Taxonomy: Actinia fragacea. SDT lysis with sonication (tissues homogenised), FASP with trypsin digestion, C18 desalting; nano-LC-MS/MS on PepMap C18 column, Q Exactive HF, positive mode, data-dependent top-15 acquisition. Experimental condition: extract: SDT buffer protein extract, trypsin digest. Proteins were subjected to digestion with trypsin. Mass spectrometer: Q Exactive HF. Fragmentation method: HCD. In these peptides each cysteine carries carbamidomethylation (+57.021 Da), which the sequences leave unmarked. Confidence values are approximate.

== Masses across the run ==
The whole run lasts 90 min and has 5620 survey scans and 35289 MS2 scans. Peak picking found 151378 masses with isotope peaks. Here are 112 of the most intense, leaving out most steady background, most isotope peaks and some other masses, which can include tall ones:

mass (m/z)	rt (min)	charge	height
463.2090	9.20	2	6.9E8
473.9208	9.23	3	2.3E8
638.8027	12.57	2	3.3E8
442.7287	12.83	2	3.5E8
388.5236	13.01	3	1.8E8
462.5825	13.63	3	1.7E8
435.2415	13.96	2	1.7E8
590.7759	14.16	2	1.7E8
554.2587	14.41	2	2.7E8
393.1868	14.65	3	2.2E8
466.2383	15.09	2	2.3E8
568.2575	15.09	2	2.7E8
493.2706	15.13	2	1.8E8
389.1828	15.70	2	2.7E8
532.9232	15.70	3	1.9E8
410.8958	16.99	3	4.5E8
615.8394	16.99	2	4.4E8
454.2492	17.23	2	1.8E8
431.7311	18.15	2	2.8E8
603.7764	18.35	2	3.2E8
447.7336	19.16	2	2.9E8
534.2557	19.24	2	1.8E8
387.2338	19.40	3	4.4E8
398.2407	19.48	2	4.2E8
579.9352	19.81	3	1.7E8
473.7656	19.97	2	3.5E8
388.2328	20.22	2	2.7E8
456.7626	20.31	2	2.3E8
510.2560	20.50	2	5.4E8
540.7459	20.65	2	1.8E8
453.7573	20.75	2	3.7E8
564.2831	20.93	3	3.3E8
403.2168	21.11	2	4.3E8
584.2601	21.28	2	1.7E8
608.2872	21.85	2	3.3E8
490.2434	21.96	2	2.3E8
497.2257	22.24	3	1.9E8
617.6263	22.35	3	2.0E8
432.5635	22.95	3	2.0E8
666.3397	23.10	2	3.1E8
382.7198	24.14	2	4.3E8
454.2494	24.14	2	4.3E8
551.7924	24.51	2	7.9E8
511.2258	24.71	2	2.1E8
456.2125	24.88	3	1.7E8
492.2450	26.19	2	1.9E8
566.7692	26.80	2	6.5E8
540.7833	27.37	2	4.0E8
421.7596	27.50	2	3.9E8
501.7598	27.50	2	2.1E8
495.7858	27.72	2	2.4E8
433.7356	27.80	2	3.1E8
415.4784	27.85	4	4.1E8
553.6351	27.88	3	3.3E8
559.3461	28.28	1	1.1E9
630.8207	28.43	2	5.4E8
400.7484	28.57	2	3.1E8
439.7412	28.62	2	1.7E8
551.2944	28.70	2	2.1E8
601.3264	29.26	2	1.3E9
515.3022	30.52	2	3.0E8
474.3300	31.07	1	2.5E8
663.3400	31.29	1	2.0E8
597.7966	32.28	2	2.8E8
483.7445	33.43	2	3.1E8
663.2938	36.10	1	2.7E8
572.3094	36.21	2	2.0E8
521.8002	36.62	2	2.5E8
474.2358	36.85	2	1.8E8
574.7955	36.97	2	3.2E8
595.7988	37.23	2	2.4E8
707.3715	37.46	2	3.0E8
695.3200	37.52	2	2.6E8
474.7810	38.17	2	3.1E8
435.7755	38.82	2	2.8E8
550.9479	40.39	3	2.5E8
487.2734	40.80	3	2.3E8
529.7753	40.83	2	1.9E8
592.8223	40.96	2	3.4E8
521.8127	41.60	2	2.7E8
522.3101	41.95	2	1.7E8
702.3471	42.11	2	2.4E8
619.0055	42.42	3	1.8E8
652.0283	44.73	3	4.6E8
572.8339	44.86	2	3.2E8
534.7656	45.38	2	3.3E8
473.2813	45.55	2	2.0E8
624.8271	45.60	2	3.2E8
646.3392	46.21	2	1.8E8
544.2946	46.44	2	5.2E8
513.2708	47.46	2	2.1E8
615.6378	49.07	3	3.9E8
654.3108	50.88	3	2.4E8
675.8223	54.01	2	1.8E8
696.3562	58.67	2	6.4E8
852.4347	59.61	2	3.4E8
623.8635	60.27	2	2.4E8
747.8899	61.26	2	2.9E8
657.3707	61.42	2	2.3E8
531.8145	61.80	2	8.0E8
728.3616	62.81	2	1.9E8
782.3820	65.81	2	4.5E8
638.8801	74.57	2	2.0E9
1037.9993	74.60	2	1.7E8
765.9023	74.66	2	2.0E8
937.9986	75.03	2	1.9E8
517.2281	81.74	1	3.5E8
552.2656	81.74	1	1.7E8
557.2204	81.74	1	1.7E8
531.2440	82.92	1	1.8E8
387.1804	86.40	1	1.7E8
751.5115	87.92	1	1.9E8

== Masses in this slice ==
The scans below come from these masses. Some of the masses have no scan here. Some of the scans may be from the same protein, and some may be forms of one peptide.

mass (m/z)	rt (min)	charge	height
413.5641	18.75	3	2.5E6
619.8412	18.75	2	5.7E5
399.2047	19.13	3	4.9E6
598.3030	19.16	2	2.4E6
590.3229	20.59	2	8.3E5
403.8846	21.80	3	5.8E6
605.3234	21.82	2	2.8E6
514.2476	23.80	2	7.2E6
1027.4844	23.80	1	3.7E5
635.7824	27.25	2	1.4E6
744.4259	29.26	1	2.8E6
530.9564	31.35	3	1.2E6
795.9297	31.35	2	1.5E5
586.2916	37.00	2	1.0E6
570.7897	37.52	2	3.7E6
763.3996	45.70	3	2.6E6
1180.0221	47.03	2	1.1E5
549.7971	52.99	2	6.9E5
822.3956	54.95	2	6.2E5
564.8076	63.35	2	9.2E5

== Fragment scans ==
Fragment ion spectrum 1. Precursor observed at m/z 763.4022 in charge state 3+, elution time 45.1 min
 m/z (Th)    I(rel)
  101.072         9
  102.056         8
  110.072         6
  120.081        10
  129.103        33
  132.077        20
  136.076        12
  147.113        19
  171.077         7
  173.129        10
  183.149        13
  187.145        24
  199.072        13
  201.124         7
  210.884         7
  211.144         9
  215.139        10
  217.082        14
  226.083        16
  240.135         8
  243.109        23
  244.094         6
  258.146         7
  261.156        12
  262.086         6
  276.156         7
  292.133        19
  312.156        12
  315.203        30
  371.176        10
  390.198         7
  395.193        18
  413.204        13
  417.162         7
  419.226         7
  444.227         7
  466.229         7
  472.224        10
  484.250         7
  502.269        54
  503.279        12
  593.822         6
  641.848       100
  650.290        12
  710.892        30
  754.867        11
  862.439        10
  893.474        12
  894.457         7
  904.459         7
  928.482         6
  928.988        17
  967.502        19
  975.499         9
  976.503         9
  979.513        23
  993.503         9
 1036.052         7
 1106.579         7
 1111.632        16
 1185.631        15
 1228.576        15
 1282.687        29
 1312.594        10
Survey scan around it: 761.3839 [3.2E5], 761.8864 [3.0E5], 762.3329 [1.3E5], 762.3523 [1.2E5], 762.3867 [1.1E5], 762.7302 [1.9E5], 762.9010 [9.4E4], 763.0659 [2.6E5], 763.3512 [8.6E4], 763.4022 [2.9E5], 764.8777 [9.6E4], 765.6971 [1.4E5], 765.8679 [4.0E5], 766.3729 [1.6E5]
Possible sequences:
  ESITAEDTAEKPAEVIVIENK isolated at M+2, good, 90%
Peaks accounted for:
m/z 147.11: y1
m/z 261.16: y2
m/z 390.20: y3
m/z 503.28: y4
m/z 1111.63: y10
m/z 928.48: y17 2+
m/z 217.08: b2
m/z 129.10: y1-H2O
m/z 199.07: b2-H2O
m/z 312.16: b3-H2O
m/z 413.20: b4-H2O
m/z 102.06: a1
m/z 928.99: y17 2+ isotope

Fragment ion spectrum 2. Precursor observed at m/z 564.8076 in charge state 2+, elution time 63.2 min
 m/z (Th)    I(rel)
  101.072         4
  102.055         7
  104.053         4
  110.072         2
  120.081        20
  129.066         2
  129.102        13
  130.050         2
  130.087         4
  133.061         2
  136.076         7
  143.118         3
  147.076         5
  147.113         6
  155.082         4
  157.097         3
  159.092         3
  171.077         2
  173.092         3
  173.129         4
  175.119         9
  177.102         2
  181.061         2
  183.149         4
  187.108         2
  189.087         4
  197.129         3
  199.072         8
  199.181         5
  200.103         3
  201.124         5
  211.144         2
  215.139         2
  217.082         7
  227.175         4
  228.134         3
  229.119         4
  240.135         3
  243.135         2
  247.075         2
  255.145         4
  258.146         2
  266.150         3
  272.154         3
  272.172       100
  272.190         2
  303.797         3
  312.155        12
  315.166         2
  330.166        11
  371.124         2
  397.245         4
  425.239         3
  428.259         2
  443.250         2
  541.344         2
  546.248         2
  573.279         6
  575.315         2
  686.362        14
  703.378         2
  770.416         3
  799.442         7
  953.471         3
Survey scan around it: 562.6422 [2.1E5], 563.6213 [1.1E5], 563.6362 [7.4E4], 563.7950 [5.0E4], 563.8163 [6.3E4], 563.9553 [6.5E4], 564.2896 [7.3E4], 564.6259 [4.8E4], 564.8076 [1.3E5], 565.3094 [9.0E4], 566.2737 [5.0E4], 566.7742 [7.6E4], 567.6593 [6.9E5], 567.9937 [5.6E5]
Possible sequences:
  ESLLLWDPR, firm, 99%
Peaks accounted for:
m/z 175.12: y1
m/z 272.17: y2
m/z 573.28: y4
m/z 686.36: y5
m/z 799.44: y6
m/z 217.08: b2
m/z 330.17: b3
m/z 443.25: b4
m/z 255.15: y2-NH3
m/z 199.07: b2-H2O
m/z 312.16: b3-H2O
m/z 425.24: b4-H2O
m/z 102.06: a1
m/z 189.09: a2
m/z 173.13: int SL-CO
m/z 199.18: int LL-CO
m/z 201.12: int SL
m/z 227.18: int LL
m/z 159.09: Imm-W

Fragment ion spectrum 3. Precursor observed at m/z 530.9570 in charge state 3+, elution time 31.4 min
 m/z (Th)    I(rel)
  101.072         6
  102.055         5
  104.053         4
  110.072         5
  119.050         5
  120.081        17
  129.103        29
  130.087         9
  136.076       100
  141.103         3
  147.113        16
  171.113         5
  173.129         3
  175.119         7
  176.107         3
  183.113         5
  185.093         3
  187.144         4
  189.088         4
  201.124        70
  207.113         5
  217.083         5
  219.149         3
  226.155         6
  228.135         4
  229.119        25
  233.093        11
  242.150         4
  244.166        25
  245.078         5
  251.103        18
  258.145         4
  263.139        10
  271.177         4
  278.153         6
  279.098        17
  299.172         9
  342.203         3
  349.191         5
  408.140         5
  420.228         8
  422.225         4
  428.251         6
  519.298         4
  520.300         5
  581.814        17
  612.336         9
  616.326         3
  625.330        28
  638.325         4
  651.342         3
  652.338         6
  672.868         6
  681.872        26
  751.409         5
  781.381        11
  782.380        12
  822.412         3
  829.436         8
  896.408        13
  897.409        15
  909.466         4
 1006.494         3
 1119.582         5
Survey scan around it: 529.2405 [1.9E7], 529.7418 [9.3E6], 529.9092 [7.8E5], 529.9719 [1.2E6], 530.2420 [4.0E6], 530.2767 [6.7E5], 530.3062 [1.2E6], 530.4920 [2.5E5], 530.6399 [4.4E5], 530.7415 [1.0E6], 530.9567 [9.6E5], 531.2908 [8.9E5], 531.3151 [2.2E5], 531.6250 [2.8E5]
Possible sequences:
  DLLSPRPAEPSPSPK, firm, 99%
Peaks accounted for:
m/z 147.11: y1
m/z 244.17: y2
m/z 428.25: y4
m/z 258.15: y5 2+
m/z 612.34: y6
m/z 909.47: y9
m/z 581.81: y11 2+
m/z 625.33: y12 2+
m/z 681.87: y13 2+
m/z 229.12: b2
m/z 342.20: b3
m/z 129.10: y1-H2O
m/z 130.09: y1-NH3
m/z 226.16: y2-H2O
m/z 616.33: y12-H2O 2+
m/z 672.87: y13-H2O 2+
m/z 201.12: a2
m/z 102.06: Imm-E

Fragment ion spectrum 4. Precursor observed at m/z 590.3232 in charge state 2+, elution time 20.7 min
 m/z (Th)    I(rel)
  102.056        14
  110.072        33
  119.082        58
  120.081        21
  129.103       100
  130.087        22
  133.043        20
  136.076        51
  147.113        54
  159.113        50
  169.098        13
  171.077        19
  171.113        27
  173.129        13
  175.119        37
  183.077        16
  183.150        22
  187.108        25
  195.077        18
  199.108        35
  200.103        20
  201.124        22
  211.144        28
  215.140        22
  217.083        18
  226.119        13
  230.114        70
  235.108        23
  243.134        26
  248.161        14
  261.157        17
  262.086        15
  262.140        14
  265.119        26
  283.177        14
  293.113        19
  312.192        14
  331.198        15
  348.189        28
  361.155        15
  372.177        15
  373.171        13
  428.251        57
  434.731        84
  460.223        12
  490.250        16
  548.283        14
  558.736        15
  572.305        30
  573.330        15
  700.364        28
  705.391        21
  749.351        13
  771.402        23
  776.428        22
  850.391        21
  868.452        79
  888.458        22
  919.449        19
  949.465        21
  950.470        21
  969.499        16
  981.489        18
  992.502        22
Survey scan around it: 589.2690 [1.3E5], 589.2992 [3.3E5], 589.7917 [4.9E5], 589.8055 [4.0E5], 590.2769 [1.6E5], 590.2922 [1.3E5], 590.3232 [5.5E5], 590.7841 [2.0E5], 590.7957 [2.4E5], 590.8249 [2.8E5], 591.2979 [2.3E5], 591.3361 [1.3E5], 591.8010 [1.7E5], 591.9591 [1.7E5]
Possible sequences:
  IPTPAGTNPPSK, firm, 99%
Peaks accounted for:
m/z 147.11: y1
m/z 331.20: y3
m/z 428.25: y4
m/z 700.36: y7
m/z 771.40: y8
m/z 868.45: y9
m/z 434.73: y9 2+
m/z 969.50: y10
m/z 211.14: b2
m/z 312.19: b3
m/z 129.10: y1-H2O
m/z 130.09: y1-NH3
m/z 183.15: a2
m/z 226.12: int PAG
m/z 230.11: int AGT

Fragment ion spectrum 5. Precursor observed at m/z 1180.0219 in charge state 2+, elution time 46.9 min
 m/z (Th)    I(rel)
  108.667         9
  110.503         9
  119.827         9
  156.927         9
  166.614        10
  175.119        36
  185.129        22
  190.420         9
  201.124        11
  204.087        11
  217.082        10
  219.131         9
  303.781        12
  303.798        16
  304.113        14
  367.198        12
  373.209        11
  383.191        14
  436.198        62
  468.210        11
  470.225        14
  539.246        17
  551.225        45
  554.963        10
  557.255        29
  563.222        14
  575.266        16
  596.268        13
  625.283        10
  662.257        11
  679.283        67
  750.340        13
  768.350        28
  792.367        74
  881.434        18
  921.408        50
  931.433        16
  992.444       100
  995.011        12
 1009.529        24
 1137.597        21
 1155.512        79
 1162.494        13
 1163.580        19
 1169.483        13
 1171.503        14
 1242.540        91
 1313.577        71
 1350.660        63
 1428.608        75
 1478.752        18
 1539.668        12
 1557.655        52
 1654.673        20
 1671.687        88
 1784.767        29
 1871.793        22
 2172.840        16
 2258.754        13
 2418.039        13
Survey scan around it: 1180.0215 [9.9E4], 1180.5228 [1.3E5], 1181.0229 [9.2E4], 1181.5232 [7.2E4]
Possible sequences:
  IASESSLNEDASYAELQDTCR, firm, 99%
Peaks accounted for:
m/z 175.12: y1
m/z 436.20: y3
m/z 551.23: y4
m/z 679.28: y5
m/z 792.37: y6
m/z 921.41: y7
m/z 992.44: y8
m/z 1155.51: y9
m/z 1242.54: y10
m/z 1313.58: y11
m/z 1428.61: y12
m/z 1557.66: y13
m/z 1671.69: y14
m/z 1784.77: y15
m/z 1871.79: y16
m/z 185.13: b2
m/z 575.27: b6
m/z 931.43: b9
m/z 662.26: y5-NH3
m/z 1654.67: y14-NH3
m/z 383.19: b4-H2O
m/z 470.23: b5-H2O
m/z 557.26: b6-H2O
m/z 1171.50: precursor-NH3 2+
m/z 201.12: int SL
m/z 217.08: int SE
m/z 304.11: int SES

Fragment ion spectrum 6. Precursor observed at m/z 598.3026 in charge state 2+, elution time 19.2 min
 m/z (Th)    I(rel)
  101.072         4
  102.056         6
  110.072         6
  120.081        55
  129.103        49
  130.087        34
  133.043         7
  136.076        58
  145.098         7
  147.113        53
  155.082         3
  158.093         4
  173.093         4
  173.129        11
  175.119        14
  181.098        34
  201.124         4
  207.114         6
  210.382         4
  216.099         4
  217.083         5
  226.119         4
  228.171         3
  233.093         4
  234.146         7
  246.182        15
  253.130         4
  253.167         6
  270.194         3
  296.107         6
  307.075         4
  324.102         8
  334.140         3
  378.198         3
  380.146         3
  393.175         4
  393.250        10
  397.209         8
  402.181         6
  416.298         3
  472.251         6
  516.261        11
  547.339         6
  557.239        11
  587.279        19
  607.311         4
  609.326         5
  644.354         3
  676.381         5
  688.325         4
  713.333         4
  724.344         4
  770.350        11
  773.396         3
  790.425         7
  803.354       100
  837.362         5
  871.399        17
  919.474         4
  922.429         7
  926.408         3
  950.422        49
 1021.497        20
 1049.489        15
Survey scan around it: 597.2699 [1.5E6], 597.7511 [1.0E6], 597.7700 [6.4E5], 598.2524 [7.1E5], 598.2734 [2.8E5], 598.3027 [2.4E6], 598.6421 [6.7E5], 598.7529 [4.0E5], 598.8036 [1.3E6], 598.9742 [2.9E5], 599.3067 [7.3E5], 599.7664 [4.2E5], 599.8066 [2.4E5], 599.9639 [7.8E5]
Possible sequences:
  IRSDDTDFVK, firm, 99%
Peaks accounted for:
m/z 147.11: y1
m/z 246.18: y2
m/z 393.25: y3
m/z 609.33: y5
m/z 926.41: y8
m/z 270.19: b2
m/z 472.25: b4
m/z 587.28: b5
m/z 688.33: b6
m/z 803.35: b7
m/z 402.18: b7 2+
m/z 950.42: b8
m/z 1049.49: b9
m/z 129.10: y1-H2O
m/z 130.09: y1-NH3
m/z 228.17: y2-H2O
m/z 253.17: b2-NH3
m/z 393.18: b7-H2O 2+
m/z 922.43: a8
m/z 1021.50: a9
m/z 217.08: int DT
m/z 120.08: Imm-F

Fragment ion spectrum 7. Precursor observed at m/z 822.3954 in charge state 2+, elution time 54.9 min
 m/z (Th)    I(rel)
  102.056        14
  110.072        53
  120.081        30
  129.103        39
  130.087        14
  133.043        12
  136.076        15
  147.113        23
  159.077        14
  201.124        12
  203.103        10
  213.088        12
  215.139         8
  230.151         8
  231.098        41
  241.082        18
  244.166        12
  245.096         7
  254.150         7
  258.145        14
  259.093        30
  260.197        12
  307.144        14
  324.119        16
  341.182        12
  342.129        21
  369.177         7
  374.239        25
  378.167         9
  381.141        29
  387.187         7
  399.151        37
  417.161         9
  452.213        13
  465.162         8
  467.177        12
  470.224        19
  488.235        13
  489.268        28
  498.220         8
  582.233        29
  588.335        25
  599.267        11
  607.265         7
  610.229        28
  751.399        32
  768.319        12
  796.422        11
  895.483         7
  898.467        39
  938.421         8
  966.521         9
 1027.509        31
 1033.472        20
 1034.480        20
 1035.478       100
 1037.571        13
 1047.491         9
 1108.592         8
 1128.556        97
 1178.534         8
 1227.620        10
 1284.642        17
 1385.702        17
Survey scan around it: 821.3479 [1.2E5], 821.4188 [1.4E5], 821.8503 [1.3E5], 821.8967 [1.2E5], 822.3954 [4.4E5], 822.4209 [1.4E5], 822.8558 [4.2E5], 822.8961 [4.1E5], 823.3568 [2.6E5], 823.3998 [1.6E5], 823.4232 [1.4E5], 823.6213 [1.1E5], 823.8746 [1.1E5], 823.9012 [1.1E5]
Possible sequences:
  EETGVTEFYVDNLK, firm, 99%
Peaks accounted for:
m/z 147.11: y1
m/z 260.20: y2
m/z 374.24: y3
m/z 489.27: y4
m/z 588.34: y5
m/z 751.40: y6
m/z 898.47: y7
m/z 1027.51: y8
m/z 1128.56: y9
m/z 1227.62: y10
m/z 1284.64: y11
m/z 1385.70: y12
m/z 259.09: b2
m/z 417.16: b4
m/z 129.10: y1-H2O
m/z 130.09: y1-NH3
m/z 241.08: b2-H2O
m/z 342.13: b3-H2O
m/z 399.15: b4-H2O
m/z 498.22: b5-H2O
m/z 599.27: b6-H2O
m/z 102.06: a1
m/z 231.10: a2
m/z 159.08: int TG
m/z 201.12: int VT
m/z 258.15: int TGV
m/z 378.17: int TEF
m/z 387.19: int ETGV
m/z 120.08: Imm-F
m/z 136.08: Imm-Y

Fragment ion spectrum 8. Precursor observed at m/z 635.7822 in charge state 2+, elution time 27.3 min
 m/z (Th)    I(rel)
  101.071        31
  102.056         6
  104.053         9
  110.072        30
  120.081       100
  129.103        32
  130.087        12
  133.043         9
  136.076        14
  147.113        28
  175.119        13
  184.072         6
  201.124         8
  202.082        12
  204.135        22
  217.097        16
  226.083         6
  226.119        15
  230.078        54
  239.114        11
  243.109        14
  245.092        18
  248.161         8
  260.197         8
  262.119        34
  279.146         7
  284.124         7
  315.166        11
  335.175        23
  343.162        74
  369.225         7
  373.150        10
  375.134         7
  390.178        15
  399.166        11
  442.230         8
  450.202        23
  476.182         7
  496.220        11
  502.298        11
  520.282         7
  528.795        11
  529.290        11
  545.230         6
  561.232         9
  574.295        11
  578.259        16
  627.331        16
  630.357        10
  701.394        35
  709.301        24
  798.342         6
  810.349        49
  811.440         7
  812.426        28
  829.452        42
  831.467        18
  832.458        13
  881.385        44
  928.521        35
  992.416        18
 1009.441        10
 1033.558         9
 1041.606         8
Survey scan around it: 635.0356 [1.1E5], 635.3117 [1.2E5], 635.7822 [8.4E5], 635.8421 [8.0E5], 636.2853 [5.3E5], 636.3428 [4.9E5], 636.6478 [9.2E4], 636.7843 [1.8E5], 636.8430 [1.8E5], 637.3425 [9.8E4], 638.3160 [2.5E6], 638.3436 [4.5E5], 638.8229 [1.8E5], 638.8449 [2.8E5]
Possible sequences:
  FNQATMQDMGK, firm, 99%
Peaks accounted for:
m/z 147.11: y1
m/z 204.14: y2
m/z 335.18: y3
m/z 450.20: y4
m/z 578.26: y5
m/z 709.30: y6
m/z 810.35: y7
m/z 881.39: y8
m/z 1009.44: y9
m/z 262.12: b2
m/z 390.18: b3
m/z 129.10: y1-H2O
m/z 130.09: y1-NH3
m/z 561.23: y5-NH3
m/z 992.42: y9-NH3
m/z 496.22: y9-H2O 2+
m/z 245.09: b2-NH3
m/z 373.15: b3-NH3
m/z 545.23: b5-NH3
m/z 243.11: int NQ
m/z 375.13: int MQD
m/z 476.18: int TMQD
m/z 101.07: Imm-Q
m/z 104.05: Imm-M
m/z 120.08: Imm-F

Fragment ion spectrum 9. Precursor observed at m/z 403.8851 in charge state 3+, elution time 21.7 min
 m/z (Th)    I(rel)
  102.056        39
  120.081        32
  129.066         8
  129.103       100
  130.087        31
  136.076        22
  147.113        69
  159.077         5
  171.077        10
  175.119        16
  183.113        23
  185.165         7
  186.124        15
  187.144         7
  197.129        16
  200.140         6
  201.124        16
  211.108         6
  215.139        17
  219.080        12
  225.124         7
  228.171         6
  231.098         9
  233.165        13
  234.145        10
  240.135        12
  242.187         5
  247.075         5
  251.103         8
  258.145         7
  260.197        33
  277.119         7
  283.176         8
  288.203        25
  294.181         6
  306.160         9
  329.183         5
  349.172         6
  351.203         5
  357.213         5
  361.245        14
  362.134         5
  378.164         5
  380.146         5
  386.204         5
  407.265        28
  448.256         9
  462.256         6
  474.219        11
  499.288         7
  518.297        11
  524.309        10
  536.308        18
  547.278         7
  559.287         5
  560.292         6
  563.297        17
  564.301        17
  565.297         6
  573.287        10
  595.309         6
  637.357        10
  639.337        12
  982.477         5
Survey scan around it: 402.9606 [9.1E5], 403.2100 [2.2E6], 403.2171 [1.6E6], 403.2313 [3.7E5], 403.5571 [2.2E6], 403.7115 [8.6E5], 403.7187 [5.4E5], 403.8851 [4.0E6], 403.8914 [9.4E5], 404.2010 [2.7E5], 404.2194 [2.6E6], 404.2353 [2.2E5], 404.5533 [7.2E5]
Possible sequences:
  VKETDTEFLK, firm, 99%
Peaks accounted for:
m/z 147.11: y1
m/z 260.20: y2
m/z 407.27: y3
m/z 536.31: y4
m/z 637.36: y5
m/z 982.48: y8
m/z 228.17: b2
m/z 357.21: b3
m/z 573.29: b5
m/z 129.10: y1-H2O
m/z 130.09: y1-NH3
m/z 242.19: y2-H2O
m/z 518.30: y4-H2O
m/z 547.28: y9-NH3 2+
m/z 378.16: int TEF
m/z 474.22: int KETD
m/z 102.06: Imm-E
m/z 120.08: Imm-F

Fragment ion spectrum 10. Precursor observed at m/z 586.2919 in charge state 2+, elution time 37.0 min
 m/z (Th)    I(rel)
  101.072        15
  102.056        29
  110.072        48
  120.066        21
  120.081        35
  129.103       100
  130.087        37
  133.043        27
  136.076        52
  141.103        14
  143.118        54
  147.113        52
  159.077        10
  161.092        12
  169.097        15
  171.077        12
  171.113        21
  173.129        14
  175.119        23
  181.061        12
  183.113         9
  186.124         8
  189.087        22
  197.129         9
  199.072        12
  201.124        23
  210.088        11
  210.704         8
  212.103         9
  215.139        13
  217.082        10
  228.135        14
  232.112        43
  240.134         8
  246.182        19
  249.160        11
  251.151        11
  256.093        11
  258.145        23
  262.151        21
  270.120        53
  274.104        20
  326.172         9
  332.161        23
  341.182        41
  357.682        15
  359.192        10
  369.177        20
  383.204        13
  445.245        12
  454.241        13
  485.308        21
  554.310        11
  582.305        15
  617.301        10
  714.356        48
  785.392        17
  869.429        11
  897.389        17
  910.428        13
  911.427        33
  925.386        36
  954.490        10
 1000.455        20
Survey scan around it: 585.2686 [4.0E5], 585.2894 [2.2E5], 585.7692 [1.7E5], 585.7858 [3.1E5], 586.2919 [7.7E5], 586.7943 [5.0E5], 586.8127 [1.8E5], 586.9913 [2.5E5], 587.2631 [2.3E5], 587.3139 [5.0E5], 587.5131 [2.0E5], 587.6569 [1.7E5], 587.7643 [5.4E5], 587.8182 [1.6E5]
Possible sequences:
  ESGLAPYALHN, firm, 99%
Peaks accounted for:
m/z 270.12: y2
m/z 383.20: y3
m/z 454.24: y4
m/z 617.30: y5
m/z 714.36: y6
m/z 357.68: y6 2+
m/z 785.39: y7
m/z 217.08: b2
m/z 274.10: b3
m/z 199.07: b2-H2O
m/z 256.09: b3-H2O
m/z 369.18: b4-H2O
m/z 102.06: a1
m/z 189.09: a2
m/z 240.13: int SGL-H2O
m/z 258.15: int SGL
m/z 332.16: int APY
m/z 445.25: int LAPY
m/z 582.31: int PYALH
m/z 110.07: Imm-H
m/z 136.08: Imm-Y

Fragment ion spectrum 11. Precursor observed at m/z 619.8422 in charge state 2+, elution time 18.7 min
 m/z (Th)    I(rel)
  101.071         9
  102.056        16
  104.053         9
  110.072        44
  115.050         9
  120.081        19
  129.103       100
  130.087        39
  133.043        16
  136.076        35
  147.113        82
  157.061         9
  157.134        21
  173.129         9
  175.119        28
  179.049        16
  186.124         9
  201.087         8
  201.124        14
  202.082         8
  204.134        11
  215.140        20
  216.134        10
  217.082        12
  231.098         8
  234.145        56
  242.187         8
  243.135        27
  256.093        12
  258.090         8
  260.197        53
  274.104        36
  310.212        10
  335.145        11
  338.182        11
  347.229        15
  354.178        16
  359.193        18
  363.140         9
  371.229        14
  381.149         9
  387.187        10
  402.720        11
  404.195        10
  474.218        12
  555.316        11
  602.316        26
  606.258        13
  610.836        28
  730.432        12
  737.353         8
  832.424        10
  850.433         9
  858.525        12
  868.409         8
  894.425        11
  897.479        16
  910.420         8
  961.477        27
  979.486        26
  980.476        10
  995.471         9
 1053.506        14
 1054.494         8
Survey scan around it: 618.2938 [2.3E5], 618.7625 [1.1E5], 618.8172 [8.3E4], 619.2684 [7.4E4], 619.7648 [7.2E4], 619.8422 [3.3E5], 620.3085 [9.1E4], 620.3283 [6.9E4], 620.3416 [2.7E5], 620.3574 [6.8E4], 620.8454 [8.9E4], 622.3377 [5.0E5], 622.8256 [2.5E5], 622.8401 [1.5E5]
Possible sequences:
  EGGHKDLLEIK, firm, 99%
Peaks accounted for:
m/z 147.11: y1
m/z 260.20: y2
m/z 730.43: y6
m/z 858.53: y7
m/z 555.32: y10 2+
m/z 381.15: b4
m/z 737.35: b7
m/z 850.43: b8
m/z 979.49: b9
m/z 129.10: y1-H2O
m/z 130.09: y1-NH3
m/z 242.19: y2-H2O
m/z 371.23: y3-H2O
m/z 363.14: b4-H2O
m/z 606.26: b6-H2O
m/z 832.42: b8-H2O
m/z 961.48: b9-H2O
m/z 102.06: a1
m/z 610.84: precursor-H2O 2+
m/z 110.07: Imm-H

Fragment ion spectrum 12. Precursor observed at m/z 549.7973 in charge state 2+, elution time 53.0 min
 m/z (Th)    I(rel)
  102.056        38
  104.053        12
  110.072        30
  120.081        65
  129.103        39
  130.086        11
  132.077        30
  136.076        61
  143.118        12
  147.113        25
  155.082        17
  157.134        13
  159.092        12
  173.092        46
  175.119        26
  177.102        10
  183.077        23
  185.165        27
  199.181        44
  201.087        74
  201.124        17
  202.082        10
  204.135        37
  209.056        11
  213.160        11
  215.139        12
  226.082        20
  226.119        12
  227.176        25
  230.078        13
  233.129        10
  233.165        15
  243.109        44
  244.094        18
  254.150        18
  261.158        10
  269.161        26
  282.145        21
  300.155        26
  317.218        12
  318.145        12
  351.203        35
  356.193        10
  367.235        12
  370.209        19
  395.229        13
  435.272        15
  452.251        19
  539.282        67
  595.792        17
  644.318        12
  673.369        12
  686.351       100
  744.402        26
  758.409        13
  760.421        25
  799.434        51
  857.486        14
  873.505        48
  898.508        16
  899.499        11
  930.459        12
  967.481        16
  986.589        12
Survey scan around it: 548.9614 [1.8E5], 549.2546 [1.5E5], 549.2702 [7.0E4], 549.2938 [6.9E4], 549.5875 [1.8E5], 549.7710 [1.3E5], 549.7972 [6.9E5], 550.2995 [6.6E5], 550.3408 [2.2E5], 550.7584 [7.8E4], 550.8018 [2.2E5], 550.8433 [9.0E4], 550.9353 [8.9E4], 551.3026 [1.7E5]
Possible sequences:
  EAVLFSTFGK, firm, 99%
Peaks accounted for:
m/z 147.11: y1
m/z 204.14: y2
m/z 351.20: y3
m/z 452.25: y4
m/z 539.28: y5
m/z 686.35: y6
m/z 799.43: y7
m/z 898.51: y8
m/z 201.09: b2
m/z 300.16: b3
m/z 129.10: y1-H2O
m/z 130.09: y1-NH3
m/z 183.08: b2-H2O
m/z 282.15: b3-H2O
m/z 395.23: b4-H2O
m/z 102.06: a1
m/z 173.09: a2
m/z 185.17: int VL-CO
m/z 213.16: int VL
m/z 233.17: int LF-CO
m/z 261.16: int LF
m/z 120.08: Imm-F

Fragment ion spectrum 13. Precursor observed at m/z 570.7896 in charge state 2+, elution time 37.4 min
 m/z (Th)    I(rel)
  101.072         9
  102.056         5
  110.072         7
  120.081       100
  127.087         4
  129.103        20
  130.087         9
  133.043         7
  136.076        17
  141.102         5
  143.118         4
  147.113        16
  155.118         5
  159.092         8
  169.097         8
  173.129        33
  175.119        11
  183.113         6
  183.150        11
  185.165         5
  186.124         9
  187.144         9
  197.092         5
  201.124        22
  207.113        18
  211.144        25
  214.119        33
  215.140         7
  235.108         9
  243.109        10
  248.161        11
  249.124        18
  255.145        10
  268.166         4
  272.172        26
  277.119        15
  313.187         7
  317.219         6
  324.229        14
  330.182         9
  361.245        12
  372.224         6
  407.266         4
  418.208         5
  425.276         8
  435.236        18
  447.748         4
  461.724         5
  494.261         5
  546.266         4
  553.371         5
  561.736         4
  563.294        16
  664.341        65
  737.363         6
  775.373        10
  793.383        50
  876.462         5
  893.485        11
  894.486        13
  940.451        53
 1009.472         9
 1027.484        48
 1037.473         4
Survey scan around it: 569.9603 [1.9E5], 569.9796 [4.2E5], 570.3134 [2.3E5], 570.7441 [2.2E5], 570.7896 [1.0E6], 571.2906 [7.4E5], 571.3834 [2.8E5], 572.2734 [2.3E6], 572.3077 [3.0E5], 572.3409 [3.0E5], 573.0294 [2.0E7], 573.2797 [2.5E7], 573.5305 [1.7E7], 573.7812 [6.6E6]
Possible sequences:
  LSFETQYPR, firm, 99%
Peaks accounted for:
m/z 175.12: y1
m/z 272.17: y2
m/z 435.24: y3
m/z 563.29: y4
m/z 664.34: y5
m/z 793.38: y6
m/z 940.45: y7
m/z 1027.48: y8
m/z 201.12: b2
m/z 255.15: y2-NH3
m/z 418.21: y3-NH3
m/z 546.27: y4-NH3
m/z 775.37: y6-H2O
m/z 461.72: y7-H2O 2+
m/z 1009.47: y8-H2O
m/z 183.11: b2-H2O
m/z 330.18: b3-H2O
m/z 173.13: a2
m/z 207.11: int SF-CO
m/z 235.11: int SF
m/z 249.12: int FE-CO
m/z 277.12: int FE
m/z 101.07: Imm-Q
m/z 102.06: Imm-E
m/z 120.08: Imm-F
m/z 136.08: Imm-Y

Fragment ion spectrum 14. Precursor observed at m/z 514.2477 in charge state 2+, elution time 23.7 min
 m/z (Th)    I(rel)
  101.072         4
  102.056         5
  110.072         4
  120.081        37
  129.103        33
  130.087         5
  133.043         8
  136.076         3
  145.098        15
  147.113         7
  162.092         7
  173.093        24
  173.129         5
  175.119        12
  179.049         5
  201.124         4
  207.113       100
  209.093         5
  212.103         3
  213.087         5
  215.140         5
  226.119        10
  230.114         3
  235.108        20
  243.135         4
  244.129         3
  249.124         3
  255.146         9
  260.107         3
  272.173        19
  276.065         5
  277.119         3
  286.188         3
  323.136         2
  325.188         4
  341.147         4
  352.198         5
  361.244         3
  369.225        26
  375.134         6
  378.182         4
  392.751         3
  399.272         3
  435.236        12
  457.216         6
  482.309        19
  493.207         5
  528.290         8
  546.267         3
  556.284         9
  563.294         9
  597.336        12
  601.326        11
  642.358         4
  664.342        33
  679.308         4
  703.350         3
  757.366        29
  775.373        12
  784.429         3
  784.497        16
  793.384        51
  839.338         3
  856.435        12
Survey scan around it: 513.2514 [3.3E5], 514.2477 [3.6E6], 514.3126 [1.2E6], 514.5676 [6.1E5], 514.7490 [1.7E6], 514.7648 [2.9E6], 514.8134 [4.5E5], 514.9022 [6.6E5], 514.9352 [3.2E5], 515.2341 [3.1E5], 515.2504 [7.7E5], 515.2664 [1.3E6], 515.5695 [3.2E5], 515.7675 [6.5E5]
Compared with scan 13, this peptide measures about 113.08 Da lighter. Shared peaks include scan 13's y1, y2, y3, y4, y5 and y6.
Possible sequences:
  SFETQYPR, firm, 99%
Peaks accounted for:
m/z 175.12: y1
m/z 272.17: y2
m/z 435.24: y3
m/z 563.29: y4
m/z 664.34: y5
m/z 793.38: y6
m/z 235.11: b2
m/z 255.15: y2-NH3
m/z 546.27: y4-NH3
m/z 775.37: y6-H2O
m/z 207.11: a2
m/z 212.10: int TQ-H2O
m/z 230.11: int TQ
m/z 249.12: int FE-CO
m/z 277.12: int FE
m/z 101.07: Imm-Q
m/z 102.06: Imm-E
m/z 120.08: Imm-F
m/z 136.08: Imm-Y

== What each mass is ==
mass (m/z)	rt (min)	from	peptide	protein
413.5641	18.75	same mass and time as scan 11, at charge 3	EGGHKDLLEIK	Uncharacterized protein LOC116288480 isoform X1 (A0A6P8H6L8)
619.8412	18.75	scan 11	EGGHKDLLEIK	Uncharacterized protein LOC116288480 isoform X1 (A0A6P8H6L8)
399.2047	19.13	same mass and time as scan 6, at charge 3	IRSDDTDFVK	Uncharacterized protein LOC116288480 isoform X1 (A0A6P8H6L8)
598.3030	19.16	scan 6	IRSDDTDFVK	Uncharacterized protein LOC116288480 isoform X1 (A0A6P8H6L8)
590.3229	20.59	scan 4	IPTPAGTNPPSK	Titin-like isoform X1 (A0A6P8H8G3)
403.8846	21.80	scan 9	VKETDTEFLK	Uncharacterized protein LOC116288480 isoform X1 (A0A6P8H6L8)
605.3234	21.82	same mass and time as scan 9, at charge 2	VKETDTEFLK	Uncharacterized protein LOC116288480 isoform X1 (A0A6P8H6L8)
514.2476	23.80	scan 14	SFETQYPR	Tropomodulin-1-like (A0A6P8IEN3)
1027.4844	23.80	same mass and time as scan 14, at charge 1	SFETQYPR	Tropomodulin-1-like (A0A6P8IEN3)
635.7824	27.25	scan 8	FNQATMQDMGK	Hemicentin-2-like (A0A6P8IN86)
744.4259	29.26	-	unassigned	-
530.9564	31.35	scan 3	DLLSPRPAEPSPSPK	Uncharacterized protein LOC116288480 isoform X1 (A0A6P8H6L8)
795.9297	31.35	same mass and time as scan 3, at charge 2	DLLSPRPAEPSPSPK	Uncharacterized protein LOC116288480 isoform X1 (A0A6P8H6L8)
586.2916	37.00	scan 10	ESGLAPYALHN	Uncharacterized protein LOC116288480 isoform X1 (A0A6P8H6L8)
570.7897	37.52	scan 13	LSFETQYPR	Tropomodulin-1-like (A0A6P8IEN3)
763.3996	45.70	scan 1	ESITAEDTAEKPAEVIVIENK isolated at M+2	Titin-like isoform X1 (A0A6P8H8G3)
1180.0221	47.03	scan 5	IASESSLNEDASYAELQDTCR	Biogenesis of lysosome-related organelles complex 1 subunit 2-like (A0A6P8I9C3)
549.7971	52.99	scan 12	EAVLFSTFGK	Titin-like isoform X1 (A0A6P8H8G3)
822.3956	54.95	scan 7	EETGVTEFYVDNLK	Hemicentin-2-like (A0A6P8IN86)
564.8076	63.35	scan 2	ESLLLWDPR	Aminopeptidase (A0A6P8IQB2)

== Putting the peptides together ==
- Scans 1, 4 and 12: 3 peptides of Titin-like isoform X1 (LOC116288816, A0A6P8H8G3, Actinia tenebrosa). These scans cover residues 372-383, 907-916 and 1082-1102 of its 1176 residues.
- Scans 3, 6, 9, 10 and 11: 5 peptides of Uncharacterized protein LOC116288480 isoform X1 (LOC116288480, A0A6P8H6L8, Actinia tenebrosa). These scans cover residues 49-58, 67-81, 109-118, 184-194 and 356-366 of its 366 residues.
- Scans 7 and 8: 2 peptides of Hemicentin-2-like (LOC116303020, A0A6P8IN86, Actinia tenebrosa). These scans cover residues 355-365 and 629-642 of its 702 residues.
- Scans 13 and 14: 2 peptides of Tropomodulin-1-like (LOC116299878, A0A6P8IEN3, Actinia tenebrosa). These scans cover residues 324-332 of its 389 residues.